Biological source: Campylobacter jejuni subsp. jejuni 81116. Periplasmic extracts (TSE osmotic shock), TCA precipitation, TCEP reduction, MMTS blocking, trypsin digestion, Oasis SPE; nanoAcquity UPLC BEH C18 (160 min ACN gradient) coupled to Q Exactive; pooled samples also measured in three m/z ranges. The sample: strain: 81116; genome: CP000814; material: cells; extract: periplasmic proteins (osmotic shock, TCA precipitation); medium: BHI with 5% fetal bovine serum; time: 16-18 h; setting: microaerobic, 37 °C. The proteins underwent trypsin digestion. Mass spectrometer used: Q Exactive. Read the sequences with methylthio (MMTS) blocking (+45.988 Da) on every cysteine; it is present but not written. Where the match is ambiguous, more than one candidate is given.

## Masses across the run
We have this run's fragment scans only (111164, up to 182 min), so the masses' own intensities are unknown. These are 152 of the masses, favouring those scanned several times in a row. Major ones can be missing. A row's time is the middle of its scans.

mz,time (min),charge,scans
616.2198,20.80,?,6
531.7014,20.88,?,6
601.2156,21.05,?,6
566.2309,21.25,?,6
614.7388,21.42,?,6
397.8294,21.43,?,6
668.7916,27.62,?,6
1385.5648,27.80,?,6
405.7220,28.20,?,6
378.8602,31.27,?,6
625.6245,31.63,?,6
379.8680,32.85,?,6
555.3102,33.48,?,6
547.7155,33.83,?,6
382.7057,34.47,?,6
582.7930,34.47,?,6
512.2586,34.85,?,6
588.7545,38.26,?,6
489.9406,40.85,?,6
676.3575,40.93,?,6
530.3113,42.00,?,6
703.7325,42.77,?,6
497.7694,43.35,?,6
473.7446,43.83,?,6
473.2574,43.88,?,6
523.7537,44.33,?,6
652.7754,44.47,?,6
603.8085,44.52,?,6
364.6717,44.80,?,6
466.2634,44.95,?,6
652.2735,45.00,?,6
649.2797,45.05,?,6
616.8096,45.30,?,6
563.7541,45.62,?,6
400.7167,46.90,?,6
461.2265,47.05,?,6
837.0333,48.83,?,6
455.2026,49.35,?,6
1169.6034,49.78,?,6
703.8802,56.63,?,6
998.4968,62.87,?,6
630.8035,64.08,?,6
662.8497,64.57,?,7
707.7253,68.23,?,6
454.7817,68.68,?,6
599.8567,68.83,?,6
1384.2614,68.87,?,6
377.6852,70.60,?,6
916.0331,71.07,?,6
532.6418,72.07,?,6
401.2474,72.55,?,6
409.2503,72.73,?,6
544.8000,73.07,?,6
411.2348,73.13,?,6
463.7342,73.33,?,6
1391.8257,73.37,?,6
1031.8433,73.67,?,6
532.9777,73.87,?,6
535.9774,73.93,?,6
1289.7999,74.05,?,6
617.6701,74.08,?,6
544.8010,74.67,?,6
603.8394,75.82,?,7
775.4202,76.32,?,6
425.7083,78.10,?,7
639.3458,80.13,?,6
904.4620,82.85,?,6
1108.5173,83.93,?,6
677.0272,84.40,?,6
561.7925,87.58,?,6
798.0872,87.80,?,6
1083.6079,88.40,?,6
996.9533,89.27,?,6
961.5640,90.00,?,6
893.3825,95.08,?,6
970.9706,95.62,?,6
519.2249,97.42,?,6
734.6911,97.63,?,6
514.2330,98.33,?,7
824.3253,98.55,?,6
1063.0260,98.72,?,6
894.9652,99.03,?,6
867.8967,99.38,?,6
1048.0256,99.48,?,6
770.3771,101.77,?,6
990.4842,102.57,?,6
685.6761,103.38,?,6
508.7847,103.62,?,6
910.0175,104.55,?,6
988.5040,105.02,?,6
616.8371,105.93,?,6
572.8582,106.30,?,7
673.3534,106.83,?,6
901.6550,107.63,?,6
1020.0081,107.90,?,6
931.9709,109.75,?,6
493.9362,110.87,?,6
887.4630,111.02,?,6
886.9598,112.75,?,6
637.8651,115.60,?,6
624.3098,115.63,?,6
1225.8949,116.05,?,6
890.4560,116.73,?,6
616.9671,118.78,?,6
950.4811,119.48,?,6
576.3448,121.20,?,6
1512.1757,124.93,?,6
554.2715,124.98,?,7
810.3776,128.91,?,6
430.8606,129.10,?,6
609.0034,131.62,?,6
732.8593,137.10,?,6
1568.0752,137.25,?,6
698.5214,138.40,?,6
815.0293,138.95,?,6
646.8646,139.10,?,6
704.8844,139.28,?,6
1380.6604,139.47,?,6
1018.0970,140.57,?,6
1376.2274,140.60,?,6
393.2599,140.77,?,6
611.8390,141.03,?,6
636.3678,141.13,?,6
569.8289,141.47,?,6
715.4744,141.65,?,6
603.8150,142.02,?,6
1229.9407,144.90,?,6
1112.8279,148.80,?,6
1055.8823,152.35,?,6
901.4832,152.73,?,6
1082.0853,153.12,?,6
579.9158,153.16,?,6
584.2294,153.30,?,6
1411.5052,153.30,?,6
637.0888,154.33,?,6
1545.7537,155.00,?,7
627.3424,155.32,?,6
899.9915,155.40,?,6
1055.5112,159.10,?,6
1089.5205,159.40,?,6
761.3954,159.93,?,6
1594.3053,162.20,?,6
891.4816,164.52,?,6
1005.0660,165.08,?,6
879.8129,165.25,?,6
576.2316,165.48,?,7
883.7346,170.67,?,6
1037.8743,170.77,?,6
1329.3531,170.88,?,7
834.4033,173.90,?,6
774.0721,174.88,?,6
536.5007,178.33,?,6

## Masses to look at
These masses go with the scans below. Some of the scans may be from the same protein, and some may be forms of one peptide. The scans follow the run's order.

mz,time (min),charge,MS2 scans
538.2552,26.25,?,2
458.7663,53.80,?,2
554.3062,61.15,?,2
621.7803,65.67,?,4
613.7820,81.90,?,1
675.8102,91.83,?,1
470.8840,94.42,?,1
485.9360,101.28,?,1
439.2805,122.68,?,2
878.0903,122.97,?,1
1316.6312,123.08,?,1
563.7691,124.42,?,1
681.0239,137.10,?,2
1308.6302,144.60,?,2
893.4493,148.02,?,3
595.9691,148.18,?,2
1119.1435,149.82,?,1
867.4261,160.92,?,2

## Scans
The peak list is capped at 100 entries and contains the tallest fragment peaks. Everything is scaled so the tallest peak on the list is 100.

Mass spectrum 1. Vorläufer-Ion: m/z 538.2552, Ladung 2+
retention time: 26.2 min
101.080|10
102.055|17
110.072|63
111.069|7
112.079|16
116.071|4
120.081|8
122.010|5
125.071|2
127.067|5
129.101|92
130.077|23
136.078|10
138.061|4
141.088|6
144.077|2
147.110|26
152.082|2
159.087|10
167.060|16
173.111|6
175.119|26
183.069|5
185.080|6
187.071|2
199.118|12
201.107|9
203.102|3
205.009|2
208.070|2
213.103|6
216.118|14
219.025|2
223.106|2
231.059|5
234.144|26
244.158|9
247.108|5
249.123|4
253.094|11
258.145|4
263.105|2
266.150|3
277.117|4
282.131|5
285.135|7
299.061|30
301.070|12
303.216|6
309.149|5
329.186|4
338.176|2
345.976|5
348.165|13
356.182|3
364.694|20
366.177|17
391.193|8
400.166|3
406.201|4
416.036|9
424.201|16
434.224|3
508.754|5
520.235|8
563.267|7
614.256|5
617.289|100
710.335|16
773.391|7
Marked peaks: 102.06 [E immonium]; 110.07 [H immonium]; 120.08 [F immonium]; 129.10 [y1-H2O]; 147.11 [y1]; 234.14 [y2]; 348.17 [b3-H2O]; 366.18 [b3]; 424.20 [y7 2+]; 434.22 [y4]; 563.27 [y5]; 710.34 [y6]
Assignment: LDHFEAESK 90%
Protein: Large ribosomal subunit protein bL21 (rplU, A8FJP9)

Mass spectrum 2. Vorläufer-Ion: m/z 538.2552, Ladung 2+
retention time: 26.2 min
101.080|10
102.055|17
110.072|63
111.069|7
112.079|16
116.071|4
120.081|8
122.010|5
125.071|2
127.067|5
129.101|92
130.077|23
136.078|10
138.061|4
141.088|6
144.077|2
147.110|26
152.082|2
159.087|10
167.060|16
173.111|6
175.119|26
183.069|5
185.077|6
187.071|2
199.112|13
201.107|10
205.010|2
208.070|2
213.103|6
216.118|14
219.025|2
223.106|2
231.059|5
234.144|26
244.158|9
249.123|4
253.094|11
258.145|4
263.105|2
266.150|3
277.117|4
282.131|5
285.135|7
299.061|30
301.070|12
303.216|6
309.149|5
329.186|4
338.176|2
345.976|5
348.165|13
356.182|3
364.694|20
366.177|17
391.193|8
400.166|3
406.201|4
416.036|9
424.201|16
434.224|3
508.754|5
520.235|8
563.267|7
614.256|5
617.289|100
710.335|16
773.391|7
The same precursor as scan 1 and at about the same time. Recurring here: scan 1's b3, y1, y2, y4, y5, y6 and y7 2+.
Marked peaks: 102.06 [E immonium]; 110.07 [H immonium]; 120.08 [F immonium]; 129.10 [y1-H2O]; 147.11 [y1]; 234.14 [y2]; 348.17 [b3-H2O]; 366.18 [b3]; 424.20 [y7 2+]; 434.22 [y4]; 563.27 [y5]; 710.34 [y6]
Assignment: LDHFEAESK 90%
Protein: Large ribosomal subunit protein bL21 (rplU, A8FJP9)

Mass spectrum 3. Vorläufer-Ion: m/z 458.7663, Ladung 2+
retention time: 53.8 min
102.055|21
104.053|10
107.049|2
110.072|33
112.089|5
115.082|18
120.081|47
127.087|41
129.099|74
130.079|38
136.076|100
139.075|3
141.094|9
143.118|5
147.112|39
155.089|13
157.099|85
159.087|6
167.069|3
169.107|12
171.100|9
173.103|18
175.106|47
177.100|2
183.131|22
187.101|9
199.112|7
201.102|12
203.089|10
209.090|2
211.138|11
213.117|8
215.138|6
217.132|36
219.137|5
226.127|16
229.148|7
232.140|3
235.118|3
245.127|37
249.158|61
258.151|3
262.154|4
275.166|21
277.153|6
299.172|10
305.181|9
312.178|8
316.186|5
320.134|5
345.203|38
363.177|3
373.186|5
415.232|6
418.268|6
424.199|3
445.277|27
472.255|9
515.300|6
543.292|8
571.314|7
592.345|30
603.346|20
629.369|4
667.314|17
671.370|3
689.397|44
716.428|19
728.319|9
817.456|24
Marked peaks: 120.08 [F immonium]; 147.11 [y1]; 157.10 [b2]; 299.17 [int VAGA]; 345.20 [y7 2+]; 373.19 [int GAPF]; 415.23 [int APFV]; 445.28 [y5]; 472.26 [b5]; 543.29 [int PFVAGA]; 592.35 [y6]; 689.40 [y7]; 817.46 [y9]
Assignment: VGAPFVAGAK 99%
Protein: Large ribosomal subunit protein bL21 (rplU, A8FJP9)

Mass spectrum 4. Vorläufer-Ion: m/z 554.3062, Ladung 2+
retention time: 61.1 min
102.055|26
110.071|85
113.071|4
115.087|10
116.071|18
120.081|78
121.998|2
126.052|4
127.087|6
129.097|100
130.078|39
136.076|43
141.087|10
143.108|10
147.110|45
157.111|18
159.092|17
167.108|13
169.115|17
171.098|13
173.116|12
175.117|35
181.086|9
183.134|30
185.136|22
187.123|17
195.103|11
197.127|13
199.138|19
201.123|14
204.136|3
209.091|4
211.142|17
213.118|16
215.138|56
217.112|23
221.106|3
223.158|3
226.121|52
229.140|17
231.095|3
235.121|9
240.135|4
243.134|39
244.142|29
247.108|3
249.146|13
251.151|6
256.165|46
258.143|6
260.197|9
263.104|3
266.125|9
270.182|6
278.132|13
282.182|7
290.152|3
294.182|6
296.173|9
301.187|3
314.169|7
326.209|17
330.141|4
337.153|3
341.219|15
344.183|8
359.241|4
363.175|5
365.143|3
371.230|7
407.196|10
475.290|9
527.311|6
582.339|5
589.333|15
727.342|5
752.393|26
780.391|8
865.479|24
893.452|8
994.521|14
Marked peaks: 102.06 [E immonium]; 136.08 [Y immonium]; 215.14 [a2]; 229.14 [y4-H2O 2+]; 243.13 [b2]; 260.20 [y2]; 371.23 [y3-NH3]; 475.29 [y4]; 589.33 [y5]; 752.39 [y6]; 865.48 [y7]; 994.52 [y8]
Assignment: IEIYNSQIK 99%
Protein: Sulfate adenylyltransferase (BG735_03435, A0A5T0Q1H7)

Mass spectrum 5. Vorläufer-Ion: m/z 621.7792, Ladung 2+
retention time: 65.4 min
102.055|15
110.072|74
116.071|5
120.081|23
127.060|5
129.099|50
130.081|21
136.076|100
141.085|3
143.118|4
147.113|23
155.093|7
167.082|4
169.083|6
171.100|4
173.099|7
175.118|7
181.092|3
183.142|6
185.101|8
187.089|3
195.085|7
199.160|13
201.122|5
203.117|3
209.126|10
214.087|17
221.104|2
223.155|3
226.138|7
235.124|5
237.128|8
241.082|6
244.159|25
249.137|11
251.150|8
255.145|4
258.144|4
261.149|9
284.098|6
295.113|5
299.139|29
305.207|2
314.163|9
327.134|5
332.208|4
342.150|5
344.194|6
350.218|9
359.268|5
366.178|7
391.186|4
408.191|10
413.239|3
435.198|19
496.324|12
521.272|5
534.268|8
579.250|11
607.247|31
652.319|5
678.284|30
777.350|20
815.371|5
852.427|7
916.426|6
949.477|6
Marked peaks: 136.08 [Y immonium]; 147.11 [y1]; 299.14 [a2]; 327.13 [b2]; 344.19 [y3-CH4SO]; 408.19 [y3]; 521.27 [y4]; 652.32 [y5]; 815.37 [y6]; 852.43 [y7-CH4SO]; 916.43 [y7]
Assignment: YYTYMIM(+15.99)NK 99%
Protein: Complement C3 (C3, Q2UVX4, Bos taurus), a common contaminant

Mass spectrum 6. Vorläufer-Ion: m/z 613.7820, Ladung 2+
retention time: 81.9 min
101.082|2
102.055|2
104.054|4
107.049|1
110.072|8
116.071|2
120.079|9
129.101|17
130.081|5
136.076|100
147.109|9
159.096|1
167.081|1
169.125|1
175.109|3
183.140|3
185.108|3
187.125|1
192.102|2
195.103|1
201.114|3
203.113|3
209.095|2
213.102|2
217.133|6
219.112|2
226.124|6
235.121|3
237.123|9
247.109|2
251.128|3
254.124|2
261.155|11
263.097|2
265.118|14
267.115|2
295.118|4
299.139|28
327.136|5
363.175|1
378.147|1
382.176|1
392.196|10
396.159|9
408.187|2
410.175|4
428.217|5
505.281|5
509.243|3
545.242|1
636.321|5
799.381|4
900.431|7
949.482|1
Against scan 5, the neutral mass is about 15.99 Da lighter. Recurring here: scan 5's b2. Shifted by that mass: scan 5's y3 to 392.20, y4 to 505.28, y5 to 636.32, y6 to 799.38, y7 to 900.43.
Marked peaks: 104.05 [M immonium]; 129.10 [y1-H2O]; 136.08 [Y immonium]; 237.12 [int YT-CO]; 247.11 [int YT-H2O]; 261.16 [y2]; 265.12 [int YT]; 299.14 [a2]; 327.14 [b2]; 378.15 [int TYM-H2O]; 392.20 [y3]; 396.16 [int TYM]; 410.18 [b3-H2O]; 505.28 [y4]; 509.24 [int TYMI]; 636.32 [y5]; 799.38 [y6]; 900.43 [y7]
Assignment: YYTYMIMNK 99%
Protein: Complement C3 (C3, Q2UVX4, Bos taurus), a common contaminant

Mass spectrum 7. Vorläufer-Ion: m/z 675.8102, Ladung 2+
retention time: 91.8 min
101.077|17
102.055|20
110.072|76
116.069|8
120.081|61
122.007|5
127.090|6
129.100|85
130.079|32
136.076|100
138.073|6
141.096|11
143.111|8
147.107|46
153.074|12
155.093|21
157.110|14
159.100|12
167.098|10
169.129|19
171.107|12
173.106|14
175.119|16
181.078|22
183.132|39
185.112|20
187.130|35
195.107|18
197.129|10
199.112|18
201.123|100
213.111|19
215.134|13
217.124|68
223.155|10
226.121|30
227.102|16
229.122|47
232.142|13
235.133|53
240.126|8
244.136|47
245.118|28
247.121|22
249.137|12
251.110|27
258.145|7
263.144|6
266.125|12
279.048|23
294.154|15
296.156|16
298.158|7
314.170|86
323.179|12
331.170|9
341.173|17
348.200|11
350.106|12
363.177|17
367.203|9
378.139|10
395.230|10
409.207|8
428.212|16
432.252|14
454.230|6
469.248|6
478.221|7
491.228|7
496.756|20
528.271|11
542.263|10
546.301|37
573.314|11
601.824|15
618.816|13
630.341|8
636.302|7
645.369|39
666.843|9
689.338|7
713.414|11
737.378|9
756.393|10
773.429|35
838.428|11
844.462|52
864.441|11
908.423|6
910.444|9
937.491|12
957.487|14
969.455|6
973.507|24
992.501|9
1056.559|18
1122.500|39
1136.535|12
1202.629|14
Marked peaks: 102.06 [E immonium]; 157.11 [y1-H2O]; 175.12 [y1]; 201.12 [a2]; 229.12 [b2]; 232.14 [y2]; 258.15 [int SLG]; 428.21 [int EAQV]; 432.25 [y4]; 546.30 [y5]; 645.37 [y6]; 756.39 [y7-NH3]; 773.43 [y7]; 844.46 [y8]; 973.51 [y9]; 1122.50 [y10]
Assignment: DICEAQVNSLGR 99%
Protein: Complement C3 (C3, Q2UVX4, Bos taurus), a common contaminant

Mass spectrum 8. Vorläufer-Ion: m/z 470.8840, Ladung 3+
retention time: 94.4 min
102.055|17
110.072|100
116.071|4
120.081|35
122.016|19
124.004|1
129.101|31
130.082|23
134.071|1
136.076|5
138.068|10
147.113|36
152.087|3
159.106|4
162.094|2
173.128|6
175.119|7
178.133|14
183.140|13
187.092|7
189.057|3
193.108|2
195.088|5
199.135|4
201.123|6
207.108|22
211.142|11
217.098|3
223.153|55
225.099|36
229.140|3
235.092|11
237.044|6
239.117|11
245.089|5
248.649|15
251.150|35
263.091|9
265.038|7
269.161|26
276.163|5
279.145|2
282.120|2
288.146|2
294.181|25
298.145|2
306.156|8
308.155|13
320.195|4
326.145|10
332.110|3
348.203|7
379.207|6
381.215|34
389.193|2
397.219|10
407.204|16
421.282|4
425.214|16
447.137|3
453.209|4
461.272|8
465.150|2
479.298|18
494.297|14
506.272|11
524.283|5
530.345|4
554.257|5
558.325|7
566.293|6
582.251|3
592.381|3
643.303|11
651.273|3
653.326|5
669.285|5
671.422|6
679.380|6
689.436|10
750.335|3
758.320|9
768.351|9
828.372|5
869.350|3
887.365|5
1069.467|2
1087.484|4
Marked peaks: 102.06 [E immonium]; 110.07 [H immonium]; 120.08 [F immonium]; 129.10 [y1-H2O]; 147.11 [y1]; 294.18 [y2]; 306.16 [b3-H2O]; 326.15 [int SHT]; 381.22 [y3]; 397.22 [a4]; 407.20 [b4-H2O]; 425.21 [b4]; 465.15 [int DCLS]; 494.30 [y4]; 506.27 [b5-H2O]; 524.28 [b5]; 653.33 [b6]; 750.34 [b7-H2O]; 758.32 [y6]; 768.35 [b7]; 869.35 [y7-H2O]; 887.37 [y7]; 1069.47 [y9-H2O]; 1087.48 [y9]
Assignment: VSHTVEDCLSFK 99%
Protein: Complement C3 (C3, Q2UVX4, Bos taurus), a common contaminant

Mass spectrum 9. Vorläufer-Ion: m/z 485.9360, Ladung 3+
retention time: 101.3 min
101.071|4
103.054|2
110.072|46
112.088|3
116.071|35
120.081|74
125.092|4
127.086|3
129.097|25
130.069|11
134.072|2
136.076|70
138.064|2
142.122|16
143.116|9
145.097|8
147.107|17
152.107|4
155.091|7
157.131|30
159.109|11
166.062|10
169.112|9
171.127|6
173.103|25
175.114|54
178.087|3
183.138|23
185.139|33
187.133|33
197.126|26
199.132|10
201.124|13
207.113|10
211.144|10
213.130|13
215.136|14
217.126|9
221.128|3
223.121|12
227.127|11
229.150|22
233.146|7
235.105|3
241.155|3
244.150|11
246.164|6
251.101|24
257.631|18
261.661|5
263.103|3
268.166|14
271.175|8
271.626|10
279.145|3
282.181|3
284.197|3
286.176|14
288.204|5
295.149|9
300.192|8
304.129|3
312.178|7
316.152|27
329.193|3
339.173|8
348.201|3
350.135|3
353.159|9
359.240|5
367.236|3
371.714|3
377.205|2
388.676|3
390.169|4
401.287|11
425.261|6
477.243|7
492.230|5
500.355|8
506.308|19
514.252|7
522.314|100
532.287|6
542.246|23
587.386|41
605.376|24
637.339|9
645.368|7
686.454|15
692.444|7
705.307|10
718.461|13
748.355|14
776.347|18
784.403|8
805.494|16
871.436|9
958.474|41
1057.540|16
Marked peaks: 110.07 [H immonium]; 112.09 [R-NH3 immonium]; 120.08 [F immonium]; 197.13 [b2-H2O]; 215.14 [b2]; 261.66 [y4 2+]; 268.17 [b3-H2O]; 282.18 [int IVS-H2O]; 284.20 [int AIV]; 286.18 [b3]; 295.15 [y2-NH3]; 300.19 [int IVS]; 312.18 [y2]; 348.20 [int PLH]; 350.14 [int SFD]; 425.26 [y3]; 522.31 [y4]; 637.34 [y5]; 784.40 [y6]; 871.44 [y7]; 958.47 [y8]; 1057.54 [y9]
Assignment: ITAIVSSFDPLHR 99%
Protein: Sulfate adenylyltransferase (BG735_03435, A0A5T0Q1H7)

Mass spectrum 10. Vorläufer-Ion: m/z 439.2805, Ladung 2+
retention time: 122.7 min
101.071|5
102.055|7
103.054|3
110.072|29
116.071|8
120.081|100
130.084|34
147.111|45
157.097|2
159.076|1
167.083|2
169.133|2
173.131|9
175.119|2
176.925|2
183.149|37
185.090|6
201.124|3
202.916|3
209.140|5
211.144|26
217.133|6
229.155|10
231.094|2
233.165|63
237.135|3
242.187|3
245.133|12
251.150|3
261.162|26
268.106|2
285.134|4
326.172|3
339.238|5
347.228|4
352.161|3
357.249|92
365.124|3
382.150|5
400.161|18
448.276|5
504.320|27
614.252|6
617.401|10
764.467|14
Marked peaks: 120.08 [F immonium]; 130.08 [y1-NH3]; 147.11 [y1]; 183.15 [int PL-CO]; 211.14 [int PL]; 233.17 [a2]; 242.19 [y2-H2O]; 261.16 [b2]; 339.24 [y3-H2O]; 357.25 [y3]; 504.32 [y4]; 617.40 [y5]; 764.47 [y6]
Assignment: IFIFPLK 95%
Protein: Sulfate adenylyltransferase (BG735_03435, A0A5T0Q1H7)

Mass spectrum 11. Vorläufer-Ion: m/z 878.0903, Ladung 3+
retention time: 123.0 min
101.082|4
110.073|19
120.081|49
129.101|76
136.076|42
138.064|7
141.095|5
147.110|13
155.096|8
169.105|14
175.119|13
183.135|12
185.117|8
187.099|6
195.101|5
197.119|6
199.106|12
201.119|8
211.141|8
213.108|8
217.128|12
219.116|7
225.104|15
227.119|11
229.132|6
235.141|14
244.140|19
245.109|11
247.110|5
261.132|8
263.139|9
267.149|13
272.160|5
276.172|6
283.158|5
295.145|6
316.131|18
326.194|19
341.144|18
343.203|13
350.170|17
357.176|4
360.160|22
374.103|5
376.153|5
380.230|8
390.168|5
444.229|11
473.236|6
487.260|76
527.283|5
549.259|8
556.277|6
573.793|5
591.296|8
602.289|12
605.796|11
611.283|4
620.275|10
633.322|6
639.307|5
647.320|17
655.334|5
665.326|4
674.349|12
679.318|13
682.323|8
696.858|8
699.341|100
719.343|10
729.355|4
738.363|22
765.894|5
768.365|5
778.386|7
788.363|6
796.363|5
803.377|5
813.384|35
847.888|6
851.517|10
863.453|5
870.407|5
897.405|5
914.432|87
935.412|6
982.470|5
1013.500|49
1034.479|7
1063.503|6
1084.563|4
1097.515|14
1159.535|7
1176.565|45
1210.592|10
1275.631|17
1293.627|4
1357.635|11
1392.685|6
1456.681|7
Marked peaks: 120.08 [F immonium]; 136.08 [Y immonium]; 175.12 [y1]; 219.12 [int M(+15.99)V-CO]; 229.13 [y2-NH3]; 235.14 [int VY-CO]; 247.11 [int M(+15.99)V]; 263.14 [int VY]; 267.15 [a2]; 276.17 [int FK]; 295.15 [b2]; 316.13 [int PAM(+15.99)]; 350.17 [y7 2+]; 376.15 [int DLM(+15.99)]; 444.23 [int KPAM(+15.99)]; 473.24 [int PFDL]; 487.26 [y5]; 549.26 [b9 2+]; 602.29 [y6]; 605.80 [b10 2+]; 620.28 [int PFDLM(+15.99)]; 679.32 [b11 2+]; 682.32 [y7-NH3]; 699.34 [y7]; 719.34 [int PFDLM(+15.99)V]; 738.36 [b6]; 796.36 [y8-NH3]; 813.38 [y8]; 897.41 [y9-NH3]; 914.43 [y9]; 1013.50 [y10]; 1097.52 [b9]; 1159.54 [y11-NH3]; 1176.57 [y11]; 1210.59 [b10]; 1275.63 [y12]; 1293.63 [b11-CH4SO]; 1357.64 [b11]; 1456.68 [b12]
Assignment: FFKPAM(+15.99)PFDLM(+15.99)VYVTNPDGSPAR 99%
Protein: Complement C3 (C3, Q2UVX4, Bos taurus), a common contaminant

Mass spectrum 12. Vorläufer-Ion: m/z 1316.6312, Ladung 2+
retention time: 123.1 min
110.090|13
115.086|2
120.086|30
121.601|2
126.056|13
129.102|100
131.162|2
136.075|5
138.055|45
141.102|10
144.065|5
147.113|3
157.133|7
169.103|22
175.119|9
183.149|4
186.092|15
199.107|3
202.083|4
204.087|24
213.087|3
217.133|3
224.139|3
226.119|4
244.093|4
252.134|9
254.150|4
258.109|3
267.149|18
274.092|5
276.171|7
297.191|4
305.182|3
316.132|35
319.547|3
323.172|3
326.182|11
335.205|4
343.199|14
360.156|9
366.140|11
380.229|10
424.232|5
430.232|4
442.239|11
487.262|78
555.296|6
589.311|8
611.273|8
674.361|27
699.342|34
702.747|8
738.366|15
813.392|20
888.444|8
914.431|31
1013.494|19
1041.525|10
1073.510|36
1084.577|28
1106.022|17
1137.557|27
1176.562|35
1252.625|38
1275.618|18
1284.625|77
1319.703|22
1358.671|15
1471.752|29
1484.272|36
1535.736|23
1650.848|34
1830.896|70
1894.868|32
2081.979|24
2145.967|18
The same neutral mass as scan 11, in a different charge state and at about the same time. Recurring here: scan 11's y1, y5, y7, y8, y9, y10, y11 and y12.
Marked peaks: 136.08 [Y immonium]; 175.12 [y1]; 267.15 [a2]; 297.19 [int KPA]; 316.13 [int PAM(+15.99)]; 326.18 [y3-NH3]; 360.16 [int PFD]; 430.23 [y4]; 487.26 [y5]; 674.36 [b6-CH4SO]; 699.34 [y7]; 738.37 [b6]; 813.39 [y8]; 914.43 [y9]; 1013.49 [y10]; 1073.51 [b18 2+]; 1176.56 [y11]; 1275.62 [y12]; 1284.63 [parent-CH4SO 2+]; 1358.67 [y13-CH4SO]; 1471.75 [y14-CH4SO]; 1535.74 [y14]; 1830.90 [y17-CH4SO]; 1894.87 [y17]; 2145.97 [b18]
Assignment: FFKPAM(+15.99)PFDLM(+15.99)VYVTNPDGSPAR 98%
Protein: Complement C3 (C3, Q2UVX4, Bos taurus), a common contaminant

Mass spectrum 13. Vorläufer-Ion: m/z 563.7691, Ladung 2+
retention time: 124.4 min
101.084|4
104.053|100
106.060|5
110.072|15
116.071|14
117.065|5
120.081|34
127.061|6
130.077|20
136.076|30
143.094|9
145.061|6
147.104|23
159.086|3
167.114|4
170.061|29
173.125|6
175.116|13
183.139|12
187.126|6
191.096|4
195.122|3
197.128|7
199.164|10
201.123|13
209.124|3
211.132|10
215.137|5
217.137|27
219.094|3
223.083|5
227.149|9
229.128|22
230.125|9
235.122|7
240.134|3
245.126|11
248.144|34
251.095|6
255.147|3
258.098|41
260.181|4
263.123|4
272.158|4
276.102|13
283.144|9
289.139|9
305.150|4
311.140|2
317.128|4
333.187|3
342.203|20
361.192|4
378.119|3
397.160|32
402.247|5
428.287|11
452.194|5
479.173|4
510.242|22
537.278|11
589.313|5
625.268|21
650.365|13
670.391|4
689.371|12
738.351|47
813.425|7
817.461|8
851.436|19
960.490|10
Marked peaks: 104.05 [M immonium]; 117.07 [a2]; 145.06 [b2]; 276.10 [b3]; 342.20 [int ILD]; 397.16 [y3]; 510.24 [y4]; 625.27 [y5]; 738.35 [y6]; 851.44 [y7]
Assignment: GSMILDICTK 99%
Protein: Complement C3 (C3, Q2UVX4, Bos taurus), a common contaminant

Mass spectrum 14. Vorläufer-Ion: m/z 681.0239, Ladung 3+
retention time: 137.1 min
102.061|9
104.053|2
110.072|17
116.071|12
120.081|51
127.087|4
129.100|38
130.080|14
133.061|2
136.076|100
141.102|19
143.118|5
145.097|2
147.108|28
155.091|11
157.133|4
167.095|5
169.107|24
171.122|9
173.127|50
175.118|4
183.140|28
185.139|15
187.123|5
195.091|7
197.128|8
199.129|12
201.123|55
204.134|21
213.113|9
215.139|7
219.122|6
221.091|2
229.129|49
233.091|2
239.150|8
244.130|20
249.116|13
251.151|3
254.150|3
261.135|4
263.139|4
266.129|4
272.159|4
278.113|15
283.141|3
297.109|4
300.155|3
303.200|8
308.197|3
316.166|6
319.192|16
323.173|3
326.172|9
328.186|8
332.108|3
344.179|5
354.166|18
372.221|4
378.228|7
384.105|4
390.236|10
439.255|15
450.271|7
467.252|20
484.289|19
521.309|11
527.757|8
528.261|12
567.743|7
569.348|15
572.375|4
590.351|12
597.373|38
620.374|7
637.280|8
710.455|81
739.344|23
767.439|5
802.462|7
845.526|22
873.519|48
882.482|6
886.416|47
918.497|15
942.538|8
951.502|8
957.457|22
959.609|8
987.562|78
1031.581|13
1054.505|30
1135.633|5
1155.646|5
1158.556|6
Marked peaks: 120.08 [b2-NH3 2+]; 136.08 [Y immonium]; 201.12 [y2-NH3]; 239.15 [b2-NH3]; 244.13 [int ATA]; 254.15 [int SLA-H2O]; 272.16 [int SLA]; 278.11 [int YN]; 283.14 [int NPA]; 316.17 [int PAF]; 372.22 [y4-H2O]; 384.11 [int FCS]; 390.24 [y4]; 484.29 [b4]; 527.76 [y10 2+]; 590.35 [y6]; 597.37 [b5]; 710.46 [b6]; 739.34 [y7]; 845.53 [a7]; 873.52 [b7]; 886.42 [y8]; 957.46 [y9]; 987.56 [b8]; 1054.51 [y10]; 1155.65 [b10]
Assignment: VRVELLYNPAFCSLATAK 99%
Protein: Complement C3 (C3, Q2UVX4, Bos taurus), a common contaminant

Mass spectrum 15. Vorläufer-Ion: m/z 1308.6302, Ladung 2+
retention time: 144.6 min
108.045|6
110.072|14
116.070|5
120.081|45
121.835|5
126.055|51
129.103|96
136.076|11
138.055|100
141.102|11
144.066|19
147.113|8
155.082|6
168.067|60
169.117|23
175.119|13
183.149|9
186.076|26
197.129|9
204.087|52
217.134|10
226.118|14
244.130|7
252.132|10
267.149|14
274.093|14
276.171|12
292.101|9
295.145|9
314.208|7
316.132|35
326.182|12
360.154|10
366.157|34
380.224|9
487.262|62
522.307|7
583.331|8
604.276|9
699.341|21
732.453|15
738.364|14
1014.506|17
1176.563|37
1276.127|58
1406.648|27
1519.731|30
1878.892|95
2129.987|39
Compared with scan 12, this peptide measures about 16.00 Da lighter. Shared peaks include scan 12's b6, y1, y5, y7 and y11. Moved by the same mass: that scan's b18 to 2129.99, y14 to 1519.73, y17 to 1878.89.
Marked peaks: 120.08 [F immonium]; 136.08 [Y immonium]; 175.12 [y1]; 267.15 [a2]; 295.15 [b2]; 316.13 [int PAM(+15.99)]; 326.18 [y3-NH3]; 360.15 [int PFD]; 487.26 [y5]; 604.28 [int PFDLM]; 699.34 [y7]; 738.36 [b6]; 1176.56 [y11]; 1406.65 [y13]; 1519.73 [y14]; 1878.89 [y17]; 2129.99 [b18]
Assignment: FFKPAM(+15.99)PFDLMVYVTNPDGSPAR 90%
Protein: Complement C3 (C3, Q2UVX4, Bos taurus), a common contaminant

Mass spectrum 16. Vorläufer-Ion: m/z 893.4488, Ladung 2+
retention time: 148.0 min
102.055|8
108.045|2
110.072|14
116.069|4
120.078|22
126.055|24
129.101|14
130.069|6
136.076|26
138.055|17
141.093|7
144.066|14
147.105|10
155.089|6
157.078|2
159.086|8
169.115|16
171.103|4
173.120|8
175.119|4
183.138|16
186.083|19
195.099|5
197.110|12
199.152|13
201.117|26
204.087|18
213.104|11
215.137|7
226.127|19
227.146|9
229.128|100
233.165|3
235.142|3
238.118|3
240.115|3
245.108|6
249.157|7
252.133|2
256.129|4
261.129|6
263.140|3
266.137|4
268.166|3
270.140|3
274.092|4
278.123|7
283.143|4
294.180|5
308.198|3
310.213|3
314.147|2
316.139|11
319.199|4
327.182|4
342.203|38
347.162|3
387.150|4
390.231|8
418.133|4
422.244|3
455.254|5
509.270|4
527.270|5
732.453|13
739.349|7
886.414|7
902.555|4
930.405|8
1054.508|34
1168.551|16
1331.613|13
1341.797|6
Relative to scan 14, the neutral mass is about 255.17 Da lighter. Shared peaks include that scan's y4, y7, y8 and y10. Shifted by that mass: scan 14's b5 to 342.20 (b3 here).
Marked peaks: 102.06 [E immonium]; 129.10 [y1-H2O]; 136.08 [Y immonium]; 283.14 [int NPA]; 319.20 [y3]; 342.20 [b3]; 390.23 [y4]; 739.35 [y7]; 886.41 [y8]; 1054.51 [y10]; 1168.55 [y11]; 1331.61 [y12]
Assignment: VELLYNPAFCSLATAK 99%
Protein: Complement C3 (C3, Q2UVX4, Bos taurus), a common contaminant

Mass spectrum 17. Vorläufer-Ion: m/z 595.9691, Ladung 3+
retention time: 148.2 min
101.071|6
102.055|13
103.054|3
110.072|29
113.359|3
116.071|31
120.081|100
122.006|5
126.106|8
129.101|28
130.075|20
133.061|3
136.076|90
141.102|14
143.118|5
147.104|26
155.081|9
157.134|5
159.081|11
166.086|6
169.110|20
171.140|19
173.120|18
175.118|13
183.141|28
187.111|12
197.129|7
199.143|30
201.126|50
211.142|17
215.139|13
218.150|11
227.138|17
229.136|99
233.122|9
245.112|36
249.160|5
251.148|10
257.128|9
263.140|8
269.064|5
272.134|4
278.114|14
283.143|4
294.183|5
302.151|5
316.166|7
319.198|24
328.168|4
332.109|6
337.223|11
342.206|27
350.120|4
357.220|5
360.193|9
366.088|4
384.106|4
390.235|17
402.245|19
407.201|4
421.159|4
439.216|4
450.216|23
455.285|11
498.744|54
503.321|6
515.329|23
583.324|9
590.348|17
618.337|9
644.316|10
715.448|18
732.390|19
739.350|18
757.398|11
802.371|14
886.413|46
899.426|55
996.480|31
The same neutral mass as scan 16, at another charge and at about the same time. Shared peaks include that scan's b3, y3, y4, y7 and y8.
Marked peaks: 102.06 [E immonium]; 120.08 [F immonium]; 129.10 [y1-H2O]; 136.08 [Y immonium]; 187.11 [y4-NH3 2+]; 201.13 [a2]; 218.15 [y2]; 316.17 [int PAF]; 319.20 [y3]; 332.11 [int CSL-H2O]; 342.21 [b3]; 350.12 [int CSL]; 384.11 [int FCS]; 390.24 [y4]; 421.16 [int CSLA]; 455.29 [b4]; 503.32 [y5]; 590.35 [y6]; 732.39 [b6]; 739.35 [y7]; 886.41 [y8]
Assignment: VELLYNPAFCSLATAK 99%
Protein: Complement C3 (C3, Q2UVX4, Bos taurus), a common contaminant

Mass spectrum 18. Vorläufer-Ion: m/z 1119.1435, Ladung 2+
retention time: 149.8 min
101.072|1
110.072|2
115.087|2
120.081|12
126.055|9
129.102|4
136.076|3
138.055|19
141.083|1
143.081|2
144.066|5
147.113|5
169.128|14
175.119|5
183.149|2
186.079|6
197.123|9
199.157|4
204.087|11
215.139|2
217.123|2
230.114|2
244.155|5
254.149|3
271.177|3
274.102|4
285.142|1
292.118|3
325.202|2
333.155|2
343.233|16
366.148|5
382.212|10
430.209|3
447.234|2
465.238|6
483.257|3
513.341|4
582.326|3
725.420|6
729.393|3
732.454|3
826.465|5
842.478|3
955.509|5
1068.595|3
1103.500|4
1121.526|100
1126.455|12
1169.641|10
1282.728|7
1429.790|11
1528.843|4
Marked peaks: 101.07 [Q immonium]; 120.08 [F immonium]; 129.10 [y1-H2O]; 147.11 [y1]; 254.15 [int PVG]; 343.23 [y3]; 483.26 [int PVGQT]; 513.34 [y5]; 582.33 [int PVGQTV]; 725.42 [y7]; 826.47 [y8]; 955.51 [y9]; 1068.60 [y10]; 1169.64 [y11]; 1282.73 [y12]; 1429.79 [y13]; 1528.84 [y14]
Assignment: LLPVGQTVFITIETPDGIPVK 99%
Protein: Complement C3 (C3, Q2UVX4, Bos taurus), a common contaminant

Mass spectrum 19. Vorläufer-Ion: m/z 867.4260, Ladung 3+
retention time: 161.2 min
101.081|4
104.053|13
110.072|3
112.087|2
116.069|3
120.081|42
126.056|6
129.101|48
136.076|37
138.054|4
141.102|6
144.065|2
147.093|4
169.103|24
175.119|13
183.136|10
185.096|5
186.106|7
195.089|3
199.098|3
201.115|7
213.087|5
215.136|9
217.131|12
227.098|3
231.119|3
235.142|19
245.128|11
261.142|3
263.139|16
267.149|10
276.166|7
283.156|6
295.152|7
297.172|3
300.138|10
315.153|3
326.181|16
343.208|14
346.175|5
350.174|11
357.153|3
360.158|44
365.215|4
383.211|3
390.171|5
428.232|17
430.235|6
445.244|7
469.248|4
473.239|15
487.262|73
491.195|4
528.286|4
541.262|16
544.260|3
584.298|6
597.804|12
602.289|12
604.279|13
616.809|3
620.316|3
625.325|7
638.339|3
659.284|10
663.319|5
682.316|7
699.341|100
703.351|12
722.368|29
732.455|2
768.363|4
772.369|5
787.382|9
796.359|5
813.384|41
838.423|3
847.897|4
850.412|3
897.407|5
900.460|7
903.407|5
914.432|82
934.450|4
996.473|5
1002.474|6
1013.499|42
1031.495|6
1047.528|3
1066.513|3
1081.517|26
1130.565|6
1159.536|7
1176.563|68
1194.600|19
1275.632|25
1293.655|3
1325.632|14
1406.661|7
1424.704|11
Against scan 15, the neutral mass is about 15.99 Da lighter. Shared peaks include that scan's y1, y5, y7, y11 and y13. Moved by the same mass: scan 15's b6 to 722.37.
Marked peaks: 104.05 [M immonium]; 112.09 [R-NH3 immonium]; 120.08 [F immonium]; 136.08 [Y immonium]; 175.12 [y1]; 213.09 [int PD]; 217.13 [int PF-CO]; 235.14 [int VY-CO]; 245.13 [int PF]; 263.14 [int VY]; 267.15 [a2]; 300.14 [int PAM]; 326.18 [y3-NH3]; 343.21 [y3]; 350.17 [y7 2+]; 360.16 [int PFD]; 428.23 [int KPAM]; 469.25 [y5-H2O]; 473.24 [int PFDL]; 487.26 [y5]; 491.20 [int MPFD]; 541.26 [b9 2+]; 544.26 [int PAMPF]; 597.80 [b10 2+]; 602.29 [y6]; 604.28 [int PFDLM]; 659.28 [int PAMPFD]; 663.32 [b11 2+]; 682.32 [y7-NH3]; 699.34 [y7]; 703.35 [int PFDLMV]; 722.37 [b6]; 796.36 [y8-NH3]; 813.38 [y8]; 897.41 [y9-NH3]; 914.43 [y9]; 996.47 [y10-NH3]; 1013.50 [y10]; 1081.52 [b9]; 1159.54 [y11-NH3]; 1176.56 [y11]; 1194.60 [b10]; 1275.63 [y12]; 1325.63 [b11]; 1406.66 [y13]; 1424.70 [b12]
Assignment: FFKPAMPFDLMVYVTNPDGSPAR 99%
Protein: Complement C3 (C3, Q2UVX4, Bos taurus), a common contaminant

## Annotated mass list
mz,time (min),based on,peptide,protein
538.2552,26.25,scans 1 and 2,LDHFEAESK,rplU
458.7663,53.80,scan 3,VGAPFVAGAK,rplU
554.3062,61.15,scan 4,IEIYNSQIK,Sulfate adenylyltransferase (A0A5T0Q1H7)
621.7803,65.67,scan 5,YYTYMIM(+15.99)NK,"C3 of Bos taurus, a contaminant"
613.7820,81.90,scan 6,YYTYMIMNK,"C3 of Bos taurus, a contaminant"
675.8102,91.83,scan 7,DICEAQVNSLGR,"C3 of Bos taurus, a contaminant"
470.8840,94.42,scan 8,VSHTVEDCLSFK,"C3 of Bos taurus, a contaminant"
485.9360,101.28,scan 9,ITAIVSSFDPLHR,Sulfate adenylyltransferase (A0A5T0Q1H7)
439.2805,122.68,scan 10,IFIFPLK,Sulfate adenylyltransferase (A0A5T0Q1H7)
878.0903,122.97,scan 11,FFKPAM(+15.99)PFDLM(+15.99)VYVTNPDGSPAR,"C3 of Bos taurus, a contaminant"
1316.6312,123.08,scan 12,FFKPAM(+15.99)PFDLM(+15.99)VYVTNPDGSPAR,"C3 of Bos taurus, a contaminant"
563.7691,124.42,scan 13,GSMILDICTK,"C3 of Bos taurus, a contaminant"
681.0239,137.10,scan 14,VRVELLYNPAFCSLATAK,"C3 of Bos taurus, a contaminant"
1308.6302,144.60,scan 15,FFKPAM(+15.99)PFDLMVYVTNPDGSPAR,"C3 of Bos taurus, a contaminant"
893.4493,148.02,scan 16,VELLYNPAFCSLATAK,"C3 of Bos taurus, a contaminant"
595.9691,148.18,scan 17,VELLYNPAFCSLATAK,"C3 of Bos taurus, a contaminant"
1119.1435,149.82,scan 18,LLPVGQTVFITIETPDGIPVK,"C3 of Bos taurus, a contaminant"
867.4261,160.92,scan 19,FFKPAMPFDLMVYVTNPDGSPAR,"C3 of Bos taurus, a contaminant"

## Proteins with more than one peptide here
- Scans 1, 2 and 3: 2 peptides of Large ribosomal subunit protein bL21 (rplU, A8FJP9). These scans cover residues 22-30 and 48-57 of its 102 residues.
- Scans 4, 9 and 10: 3 peptides of Sulfate adenylyltransferase (BG735_03435, A0A5T0Q1H7). These scans cover residues 125-133, 151-163 and 214-220 of its 386 residues.
- Scans 5, 6, 7, 8, 11, 12, 13, 14, 15, 16, 17, 18 and 19: 8 peptides of Complement C3 (C3, Q2UVX4, Bos taurus), a common contaminant. These scans cover residues 155-175, 362-384, 487-495, 861-878, 1155-1166, 1381-1390 and 1449-1460 of its 1661 residues.